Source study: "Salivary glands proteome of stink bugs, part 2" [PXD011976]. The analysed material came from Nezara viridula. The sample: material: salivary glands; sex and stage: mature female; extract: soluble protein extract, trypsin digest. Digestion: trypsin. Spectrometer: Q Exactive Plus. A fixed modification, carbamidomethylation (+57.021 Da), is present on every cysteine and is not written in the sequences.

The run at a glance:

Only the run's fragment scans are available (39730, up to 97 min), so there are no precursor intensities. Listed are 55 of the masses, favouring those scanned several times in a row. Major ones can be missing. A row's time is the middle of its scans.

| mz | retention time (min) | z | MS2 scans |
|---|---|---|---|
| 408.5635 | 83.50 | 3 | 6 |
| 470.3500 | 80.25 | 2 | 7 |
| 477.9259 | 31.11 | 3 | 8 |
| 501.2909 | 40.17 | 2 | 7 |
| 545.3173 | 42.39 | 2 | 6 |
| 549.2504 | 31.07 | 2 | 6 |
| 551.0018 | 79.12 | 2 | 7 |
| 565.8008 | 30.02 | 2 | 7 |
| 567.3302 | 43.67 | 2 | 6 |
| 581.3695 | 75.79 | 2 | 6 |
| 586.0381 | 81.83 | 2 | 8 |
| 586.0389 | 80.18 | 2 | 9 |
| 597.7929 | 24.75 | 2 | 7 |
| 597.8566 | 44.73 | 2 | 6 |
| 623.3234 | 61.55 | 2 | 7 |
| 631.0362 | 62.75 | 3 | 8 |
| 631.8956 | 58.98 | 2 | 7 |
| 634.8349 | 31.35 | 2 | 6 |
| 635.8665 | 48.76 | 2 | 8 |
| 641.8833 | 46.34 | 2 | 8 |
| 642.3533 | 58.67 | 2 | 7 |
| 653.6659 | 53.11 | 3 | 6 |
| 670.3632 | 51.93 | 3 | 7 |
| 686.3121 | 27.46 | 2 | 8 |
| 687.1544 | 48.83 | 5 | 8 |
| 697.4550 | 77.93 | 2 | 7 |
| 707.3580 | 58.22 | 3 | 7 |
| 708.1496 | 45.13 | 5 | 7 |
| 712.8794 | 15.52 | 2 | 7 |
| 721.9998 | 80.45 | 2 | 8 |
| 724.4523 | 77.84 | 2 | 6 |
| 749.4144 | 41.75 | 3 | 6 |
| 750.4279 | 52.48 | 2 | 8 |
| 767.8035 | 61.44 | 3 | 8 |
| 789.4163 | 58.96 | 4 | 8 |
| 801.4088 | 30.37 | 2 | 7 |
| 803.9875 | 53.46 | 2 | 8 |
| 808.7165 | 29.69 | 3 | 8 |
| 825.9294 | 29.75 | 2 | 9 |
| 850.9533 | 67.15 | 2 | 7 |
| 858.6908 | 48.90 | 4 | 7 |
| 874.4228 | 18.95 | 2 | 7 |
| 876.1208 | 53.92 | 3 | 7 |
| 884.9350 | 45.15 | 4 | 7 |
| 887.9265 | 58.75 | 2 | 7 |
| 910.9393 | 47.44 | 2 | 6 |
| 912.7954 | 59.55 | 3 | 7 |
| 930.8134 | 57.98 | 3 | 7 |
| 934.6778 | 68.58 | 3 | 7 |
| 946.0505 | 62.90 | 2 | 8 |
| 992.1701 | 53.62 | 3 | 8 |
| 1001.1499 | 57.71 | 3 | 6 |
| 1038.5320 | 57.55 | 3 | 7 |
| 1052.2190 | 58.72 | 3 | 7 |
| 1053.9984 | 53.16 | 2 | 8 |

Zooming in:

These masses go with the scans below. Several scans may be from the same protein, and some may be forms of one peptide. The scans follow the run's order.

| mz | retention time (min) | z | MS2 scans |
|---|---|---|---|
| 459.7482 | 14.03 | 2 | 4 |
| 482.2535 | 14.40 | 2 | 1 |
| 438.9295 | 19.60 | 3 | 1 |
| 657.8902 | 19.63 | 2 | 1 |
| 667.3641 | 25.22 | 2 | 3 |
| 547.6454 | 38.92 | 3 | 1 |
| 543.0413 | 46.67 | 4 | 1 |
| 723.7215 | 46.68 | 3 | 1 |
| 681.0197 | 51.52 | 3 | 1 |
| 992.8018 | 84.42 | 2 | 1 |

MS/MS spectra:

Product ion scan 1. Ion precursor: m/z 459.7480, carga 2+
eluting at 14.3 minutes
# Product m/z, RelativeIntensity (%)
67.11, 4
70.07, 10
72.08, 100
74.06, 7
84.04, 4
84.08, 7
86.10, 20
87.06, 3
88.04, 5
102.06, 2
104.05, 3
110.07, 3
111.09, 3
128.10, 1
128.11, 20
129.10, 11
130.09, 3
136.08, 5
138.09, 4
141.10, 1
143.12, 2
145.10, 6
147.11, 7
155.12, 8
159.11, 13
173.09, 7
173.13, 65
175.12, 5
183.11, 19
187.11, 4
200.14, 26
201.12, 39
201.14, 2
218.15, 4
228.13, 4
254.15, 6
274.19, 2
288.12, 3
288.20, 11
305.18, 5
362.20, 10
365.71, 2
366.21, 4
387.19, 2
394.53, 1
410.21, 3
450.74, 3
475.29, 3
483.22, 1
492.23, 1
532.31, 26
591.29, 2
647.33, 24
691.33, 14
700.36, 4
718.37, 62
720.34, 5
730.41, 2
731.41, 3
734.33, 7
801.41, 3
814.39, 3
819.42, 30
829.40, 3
Marked peaks: none made
Proposed peptides: unknown

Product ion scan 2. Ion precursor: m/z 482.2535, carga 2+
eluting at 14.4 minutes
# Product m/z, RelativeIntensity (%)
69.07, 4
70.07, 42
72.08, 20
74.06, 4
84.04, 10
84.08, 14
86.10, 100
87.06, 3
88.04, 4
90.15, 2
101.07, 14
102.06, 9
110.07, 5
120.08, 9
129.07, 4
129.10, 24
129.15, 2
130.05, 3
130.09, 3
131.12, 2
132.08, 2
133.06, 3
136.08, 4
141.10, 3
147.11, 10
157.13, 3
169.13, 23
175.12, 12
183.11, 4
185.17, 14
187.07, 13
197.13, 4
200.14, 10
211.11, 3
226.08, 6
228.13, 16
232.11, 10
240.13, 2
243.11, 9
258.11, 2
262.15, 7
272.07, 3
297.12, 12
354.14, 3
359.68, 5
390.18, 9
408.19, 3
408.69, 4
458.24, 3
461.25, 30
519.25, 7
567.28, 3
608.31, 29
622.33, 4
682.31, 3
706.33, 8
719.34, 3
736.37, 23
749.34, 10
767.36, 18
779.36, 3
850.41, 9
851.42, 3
Marked peaks:
- y1 +R, 175.12
- y2 +S, 262.15
- y4 +AQ, 461.25
- y5 +F, 608.31
- y6 +Q, 736.37
- y7 +N, 850.41
- b2 +IN, 228.13
- y6-NH3, 719.34
- y6-H2O^2, 359.68
- b2-NH3, 211.11
- a2, 200.14
- int. NQ, 243.11
- Q-NH3 immonium, 84.04
- L/I immonium, 86.10
- N immonium, 87.06
- Q immonium, 101.07
- F immonium, 120.08
Proposed peptides:
- INQFAQSR, 99%
Protein: Putative ATP-dependent RNA helicase DHX57 (NEZAVI_LOCUS1980, A0A9P0E992)

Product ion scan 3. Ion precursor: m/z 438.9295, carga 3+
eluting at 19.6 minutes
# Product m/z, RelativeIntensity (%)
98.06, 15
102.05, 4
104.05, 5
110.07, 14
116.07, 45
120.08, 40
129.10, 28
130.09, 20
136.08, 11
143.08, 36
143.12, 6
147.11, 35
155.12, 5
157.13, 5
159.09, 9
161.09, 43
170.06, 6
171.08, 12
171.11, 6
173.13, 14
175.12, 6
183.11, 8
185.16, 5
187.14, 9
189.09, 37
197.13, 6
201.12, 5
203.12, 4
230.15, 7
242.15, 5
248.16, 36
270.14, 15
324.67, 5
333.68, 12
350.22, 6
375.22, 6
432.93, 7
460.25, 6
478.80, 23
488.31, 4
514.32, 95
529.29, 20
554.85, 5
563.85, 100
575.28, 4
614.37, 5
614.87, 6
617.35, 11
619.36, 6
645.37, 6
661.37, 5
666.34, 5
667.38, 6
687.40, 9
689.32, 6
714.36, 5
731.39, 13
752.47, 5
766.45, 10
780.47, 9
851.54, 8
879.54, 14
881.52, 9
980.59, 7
Marked peaks:
- y1 +K, 147.11
- y2 +T, 248.16
- y6, 687.40
- y8^2 +LR, 478.80
- y9^2 +A, 514.32
- y10^2 +V, 563.85
- y11^2 +T, 614.37
- b2 +ST, 189.09
- y1-H2O, 129.10
- y1-NH3, 130.09
- y2-H2O, 230.15
- y2-NH3^2, 116.07
- y10-H2O^2, 554.85
- b2-H2O, 171.08
- b3-H2O, 270.14
- a2, 161.09
- prec-H2O^3, 432.93
- int. VA-CO, 143.12
- int. VA, 171.11
- int. TV-CO, 173.13
- int. TV-H2O, 183.11
- int. TV, 201.12
- y11^2 isotope, 614.87
Proposed peptides:
- STVALRPQTITK, 99%
Protein: Farnesyl pyrophosphate synthase (FPPS, A0A386JVA3)

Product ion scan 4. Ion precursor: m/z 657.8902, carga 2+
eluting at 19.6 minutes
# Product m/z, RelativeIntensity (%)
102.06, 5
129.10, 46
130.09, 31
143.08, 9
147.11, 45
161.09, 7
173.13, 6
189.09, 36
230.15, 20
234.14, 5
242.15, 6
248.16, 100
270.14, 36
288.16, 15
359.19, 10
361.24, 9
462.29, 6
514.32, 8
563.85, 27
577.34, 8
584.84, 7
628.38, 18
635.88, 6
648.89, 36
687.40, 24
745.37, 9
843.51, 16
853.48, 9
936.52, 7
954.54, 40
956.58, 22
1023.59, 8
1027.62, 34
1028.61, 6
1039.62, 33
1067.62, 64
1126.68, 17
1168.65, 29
The same neutral mass as scan 3, in a different charge state and at about the same time. Shared peaks include that scan's b2, y1, y2, y6, y9^2 and y10^2.
Marked peaks:
- y1 +K, 147.11
- y2 +T, 248.16
- y3 +I, 361.24
- y4 +T, 462.29
- y6 +PQ, 687.40
- y7 +R, 843.51
- y8 +L, 956.58
- y9 +A, 1027.62
- y9^2, 514.32
- y10 +V, 1126.68
- y10^2, 563.85
- b2 +ST, 189.09
- b3 +V, 288.16
- b4 +A, 359.19
- b6 +LR, 628.38
- b8 +PQ, 853.48
- b9 +T, 954.54
- b10 +I, 1067.62
- b11 +T, 1168.65
- b11^2, 584.84
- y1-H2O, 129.10
- y1-NH3, 130.09
- y2-H2O, 230.15
- b3-H2O, 270.14
- b9-H2O, 936.52
- a2, 161.09
- a10, 1039.62
- prec-H2O^2, 648.89
Proposed peptides:
- STVALRPQTITK, 99%
Protein: Farnesyl pyrophosphate synthase (FPPS, A0A386JVA3)

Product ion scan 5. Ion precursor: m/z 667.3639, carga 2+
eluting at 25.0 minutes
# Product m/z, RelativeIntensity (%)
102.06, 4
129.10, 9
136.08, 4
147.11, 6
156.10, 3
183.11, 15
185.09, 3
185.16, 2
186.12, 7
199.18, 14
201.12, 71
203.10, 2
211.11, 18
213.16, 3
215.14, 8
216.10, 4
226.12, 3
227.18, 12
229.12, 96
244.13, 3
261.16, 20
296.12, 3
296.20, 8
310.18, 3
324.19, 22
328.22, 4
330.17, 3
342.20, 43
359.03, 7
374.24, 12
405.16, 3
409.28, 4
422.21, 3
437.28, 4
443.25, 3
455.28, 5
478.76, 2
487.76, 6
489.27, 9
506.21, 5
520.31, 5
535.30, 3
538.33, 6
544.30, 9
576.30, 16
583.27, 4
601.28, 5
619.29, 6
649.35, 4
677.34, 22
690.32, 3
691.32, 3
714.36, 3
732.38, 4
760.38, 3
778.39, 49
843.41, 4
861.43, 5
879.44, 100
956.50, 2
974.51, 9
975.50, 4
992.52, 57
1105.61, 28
Marked peaks:
- y1 +K, 147.11
- y7, 778.39
- y9 +TL, 992.52
- y10 +L, 1105.61
- b2 +LD, 229.12
- b3 +L, 342.20
- b4 +T, 443.25
- y1-H2O, 129.10
- y2-H2O, 244.13
- y6-NH3, 690.32
- y7-H2O, 760.38
- y9-H2O, 974.51
- y9-NH3, 975.50
- y9-H2O^2, 487.76
- y10-H2O^2, 544.30
- b2-H2O, 211.11
- b3-H2O, 324.19
- b5-H2O, 538.33
- a2, 201.12
- int. LT, 215.14
- int. LTL, 328.22
- int. DLT, 330.17
Proposed peptides:
- LDLTLARTMGDK, 45%
Protein: G-protein-signaling modulator 2 (NEZAVI_LOCUS621, A0A9P0DZV5), if the peptide is right

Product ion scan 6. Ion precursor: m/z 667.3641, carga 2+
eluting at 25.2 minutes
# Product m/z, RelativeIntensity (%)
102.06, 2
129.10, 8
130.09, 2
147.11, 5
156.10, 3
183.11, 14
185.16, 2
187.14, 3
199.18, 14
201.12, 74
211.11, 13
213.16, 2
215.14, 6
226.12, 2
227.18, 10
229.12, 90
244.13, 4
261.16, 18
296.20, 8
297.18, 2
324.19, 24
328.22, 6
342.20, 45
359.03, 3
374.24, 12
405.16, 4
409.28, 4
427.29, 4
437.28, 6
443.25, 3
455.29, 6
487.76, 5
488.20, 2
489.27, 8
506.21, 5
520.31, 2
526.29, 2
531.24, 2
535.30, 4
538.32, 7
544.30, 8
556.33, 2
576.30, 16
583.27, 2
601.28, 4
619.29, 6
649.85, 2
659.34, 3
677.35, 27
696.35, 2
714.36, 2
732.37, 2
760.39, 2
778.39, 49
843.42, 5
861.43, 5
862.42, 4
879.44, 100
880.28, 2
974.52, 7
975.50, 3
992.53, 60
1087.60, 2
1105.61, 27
Marked peaks:
- y1 +K, 147.11
- y7, 778.39
- y9 +TL, 992.53
- y10 +L, 1105.61
- b2 +LD, 229.12
- b3 +L, 342.20
- b4 +T, 443.25
- b5 +L, 556.33
- y1-H2O, 129.10
- y1-NH3, 130.09
- y2-H2O, 244.13
- y9-H2O^2, 487.76
- y10-H2O, 1087.60
- y10-H2O^2, 544.30
- b2-H2O, 211.11
- b3-H2O, 324.19
- b5-H2O, 538.32
- a2, 201.12
- int. LT-CO, 187.14
- int. LT, 215.14
- int. LTL, 328.22
Proposed peptides:
- LDLTLARTMGDK, 35%
Protein: G-protein-signaling modulator 2 (NEZAVI_LOCUS621, A0A9P0DZV5), if the peptide is right

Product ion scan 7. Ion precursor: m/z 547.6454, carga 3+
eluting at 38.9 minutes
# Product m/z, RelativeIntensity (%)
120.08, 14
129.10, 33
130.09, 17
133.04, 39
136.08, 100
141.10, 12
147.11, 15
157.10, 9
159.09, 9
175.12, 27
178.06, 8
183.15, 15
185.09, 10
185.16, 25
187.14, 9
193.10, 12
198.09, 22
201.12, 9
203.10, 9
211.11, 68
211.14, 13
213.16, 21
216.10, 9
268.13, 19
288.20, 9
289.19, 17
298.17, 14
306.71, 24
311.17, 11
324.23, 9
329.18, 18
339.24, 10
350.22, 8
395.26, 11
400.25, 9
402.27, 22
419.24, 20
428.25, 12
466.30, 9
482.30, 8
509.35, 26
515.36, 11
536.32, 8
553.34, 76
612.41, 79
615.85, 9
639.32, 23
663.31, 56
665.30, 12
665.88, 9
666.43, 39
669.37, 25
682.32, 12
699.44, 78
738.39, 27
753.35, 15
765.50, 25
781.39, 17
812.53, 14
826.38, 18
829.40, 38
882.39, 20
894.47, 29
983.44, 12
Marked peaks:
- y1 +K, 147.11
- y3 +AA, 289.19
- y4 +L, 402.27
- y5 +I, 515.36
- y6 +P, 612.41
- y6^2, 306.71
- y7 +S, 699.44
- y7^2, 350.22
- y8 +I, 812.53
- b3 +KPI, 339.24
- b5 +GL, 509.35
- b6 +C, 669.37
- b7 +C, 829.40
- y1-H2O, 129.10
- y1-NH3, 130.09
- y2-NH3, 201.12
- int. ISP, 298.17
- int. PIL, 324.23
- int. PILA, 395.26
- int. PILAA, 466.30
- C(cam) immonium, 133.04
Proposed peptides:
- KPIGLCCISPILAAK, 99%
Protein: ES1 protein (NEZAVI_LOCUS9883, A0A9P0HFJ1)

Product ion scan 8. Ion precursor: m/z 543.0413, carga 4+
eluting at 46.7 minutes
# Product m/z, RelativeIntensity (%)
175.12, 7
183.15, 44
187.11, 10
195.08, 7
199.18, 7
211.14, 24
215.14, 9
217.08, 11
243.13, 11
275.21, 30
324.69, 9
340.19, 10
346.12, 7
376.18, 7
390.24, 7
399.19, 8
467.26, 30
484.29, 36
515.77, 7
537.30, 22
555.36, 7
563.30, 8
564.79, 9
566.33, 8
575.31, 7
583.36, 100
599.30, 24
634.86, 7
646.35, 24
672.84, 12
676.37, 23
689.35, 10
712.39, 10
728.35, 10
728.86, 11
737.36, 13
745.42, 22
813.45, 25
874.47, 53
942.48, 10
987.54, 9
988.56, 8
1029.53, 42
Marked peaks:
- y2 +KK, 275.21
- y3 +D, 390.24
- y4 +F, 537.30
- y6 +YI, 813.45
- y7 +E, 942.48
- y8 +S, 1029.53
- y9^2 +V, 564.79
- y11^2 +TD, 672.84
- y12^2 +E, 737.36
- b5, 484.29
- b6 +V, 583.36
- y3-NH3^2, 187.11
- y12-H2O^2, 728.35
- b5-NH3, 467.26
- b6-NH3, 566.33
- a6, 555.36
- int. LE-CO, 215.14
- int. TD, 217.08
- int. LE, 243.13
- int. ETD, 346.12
- int. IFD, 376.18
- y12-H2O^2 isotope, 728.86
Proposed peptides:
- KLGANVLETDVSEYIFDKK, 99%
Protein: ES1 protein (NEZAVI_LOCUS9883, A0A9P0HFJ1)

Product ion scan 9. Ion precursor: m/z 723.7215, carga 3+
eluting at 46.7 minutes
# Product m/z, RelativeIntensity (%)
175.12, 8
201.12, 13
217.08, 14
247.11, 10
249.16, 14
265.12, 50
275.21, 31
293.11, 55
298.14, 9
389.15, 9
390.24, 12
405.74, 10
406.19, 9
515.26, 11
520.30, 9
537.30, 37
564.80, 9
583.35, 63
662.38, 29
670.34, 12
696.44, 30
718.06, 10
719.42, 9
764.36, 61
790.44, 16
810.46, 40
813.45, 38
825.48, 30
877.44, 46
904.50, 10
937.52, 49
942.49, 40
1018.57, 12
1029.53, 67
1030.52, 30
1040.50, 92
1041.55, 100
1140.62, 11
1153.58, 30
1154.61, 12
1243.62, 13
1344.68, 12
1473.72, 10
Same neutral mass as scan 8, at another charge and at about the same time. Recurring here: that scan's b6, y2, y3, y4, y6, y7, y8 and y9^2.
Marked peaks:
- y2 +KK, 275.21
- y3 +D, 390.24
- y4 +F, 537.30
- y6 +YI, 813.45
- y7 +E, 942.49
- y8 +S, 1029.53
- y8^2, 515.26
- y9^2 +V, 564.80
- y10 +D, 1243.62
- y11 +T, 1344.68
- y12 +E, 1473.72
- b6, 583.35
- b7 +L, 696.44
- b8 +E, 825.48
- b10 +TD, 1041.55
- b11 +V, 1140.62
- b13-NH3^2, 670.34
- int. TD, 217.08
- int. EY-CO, 265.12
- int. EY, 293.11
- int. EYI, 406.19
Proposed peptides:
- KLGANVLETDVSEYIFDKK, 99%
Protein: ES1 protein (NEZAVI_LOCUS9883, A0A9P0HFJ1)

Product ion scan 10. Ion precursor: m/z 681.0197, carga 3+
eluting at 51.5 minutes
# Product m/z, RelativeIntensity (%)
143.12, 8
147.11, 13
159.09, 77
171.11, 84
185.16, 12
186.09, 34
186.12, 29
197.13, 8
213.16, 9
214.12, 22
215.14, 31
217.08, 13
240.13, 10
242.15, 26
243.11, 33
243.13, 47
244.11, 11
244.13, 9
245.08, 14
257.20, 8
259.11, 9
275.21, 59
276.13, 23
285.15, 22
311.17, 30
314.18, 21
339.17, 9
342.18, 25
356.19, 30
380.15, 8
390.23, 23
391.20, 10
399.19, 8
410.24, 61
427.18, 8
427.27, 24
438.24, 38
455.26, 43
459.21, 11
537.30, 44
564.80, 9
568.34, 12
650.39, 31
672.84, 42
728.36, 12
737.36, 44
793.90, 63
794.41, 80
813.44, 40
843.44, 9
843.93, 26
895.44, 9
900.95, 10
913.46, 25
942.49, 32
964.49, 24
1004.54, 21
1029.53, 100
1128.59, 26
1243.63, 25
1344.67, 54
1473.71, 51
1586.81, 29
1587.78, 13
Against scan 8, this peptide measures about 128.10 Da lighter. Recurring here: scan 8's y3, y4, y6, y7, y8, y9^2, y11^2 and y12^2. Shifted by that mass: scan 8's b5 to 356.19 (b4 here), b6 to 455.26 (b5 here).
Marked peaks:
- y1 +K, 147.11
- y2 +K, 275.21
- y3 +D, 390.23
- y4 +F, 537.30
- y5 +I, 650.39
- y6 +Y, 813.44
- y7 +E, 942.49
- y8 +S, 1029.53
- y9 +V, 1128.59
- y9^2, 564.80
- y10 +D, 1243.63
- y11 +T, 1344.67
- y11^2, 672.84
- y12 +E, 1473.71
- y12^2, 737.36
- y13 +L, 1586.81
- y13^2, 793.90
- y14^2 +V, 843.44
- y17^2 +GAN, 964.49
- b2 +LG, 171.11
- b3 +A, 242.15
- b4 +N, 356.19
- b5 +V, 455.26
- b6 +L, 568.34
- b9 +ETD, 913.46
- y2-H2O, 257.20
- y12-H2O^2, 728.36
- b4-NH3, 339.17
- b5-NH3, 438.24
- a2, 143.12
- a5, 427.27
- int. VL-CO, 185.16
- int. AN, 186.09
- int. NV-CO, 186.12
- int. VL, 213.16
- int. NV, 214.12
- int. LE-CO, 215.14
- int. TD, 217.08
- int. GAN, 243.11
- int. LE, 243.13
- int. DK, 244.13
- int. ANV, 285.15
- int. GANV, 342.18
- int. SEY, 380.15
- int. FDK, 391.20
- int. LETD, 459.21
- y13^2 isotope, 794.41
Proposed peptides:
- LGANVLETDVSEYIFDKK, 99%
Protein: ES1 protein (NEZAVI_LOCUS9883, A0A9P0HFJ1)

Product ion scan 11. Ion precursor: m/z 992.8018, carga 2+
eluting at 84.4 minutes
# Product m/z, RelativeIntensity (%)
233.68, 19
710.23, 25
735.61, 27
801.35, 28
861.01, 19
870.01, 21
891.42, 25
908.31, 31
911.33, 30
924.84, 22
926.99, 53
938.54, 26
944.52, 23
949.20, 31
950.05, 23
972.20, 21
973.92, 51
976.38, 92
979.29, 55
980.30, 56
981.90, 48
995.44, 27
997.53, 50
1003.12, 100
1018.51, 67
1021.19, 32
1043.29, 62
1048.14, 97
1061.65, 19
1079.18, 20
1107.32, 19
Marked peaks: none made
Proposed peptides: not identified

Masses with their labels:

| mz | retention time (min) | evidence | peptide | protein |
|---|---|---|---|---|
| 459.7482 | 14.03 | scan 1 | not assigned | - |
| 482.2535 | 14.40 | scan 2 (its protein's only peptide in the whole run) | INQFAQSR | Putative ATP-dependent RNA helicase DHX57 (A0A9P0E992) (rests on one peptide) |
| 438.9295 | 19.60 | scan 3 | STVALRPQTITK | FPPS |
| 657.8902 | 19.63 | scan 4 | STVALRPQTITK | FPPS |
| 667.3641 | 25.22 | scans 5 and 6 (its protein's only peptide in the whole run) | LDLTLARTMGDK (only a guess) | G-protein-signaling modulator 2 (A0A9P0DZV5), if the peptide is right (rests on one peptide) |
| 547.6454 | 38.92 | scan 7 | KPIGLCCISPILAAK | ES1 protein (A0A9P0HFJ1) |
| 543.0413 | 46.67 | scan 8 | KLGANVLETDVSEYIFDKK | ES1 protein (A0A9P0HFJ1) |
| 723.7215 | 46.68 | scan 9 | KLGANVLETDVSEYIFDKK | ES1 protein (A0A9P0HFJ1) |
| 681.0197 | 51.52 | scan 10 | LGANVLETDVSEYIFDKK | ES1 protein (A0A9P0HFJ1) |
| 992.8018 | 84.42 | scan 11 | not assigned | - |

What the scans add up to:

- Scans 7, 8, 9 and 10: 3 peptides of ES1 protein (NEZAVI_LOCUS9883, A0A9P0HFJ1). These scans cover residues 158-172 and 200-218 of its 257 residues.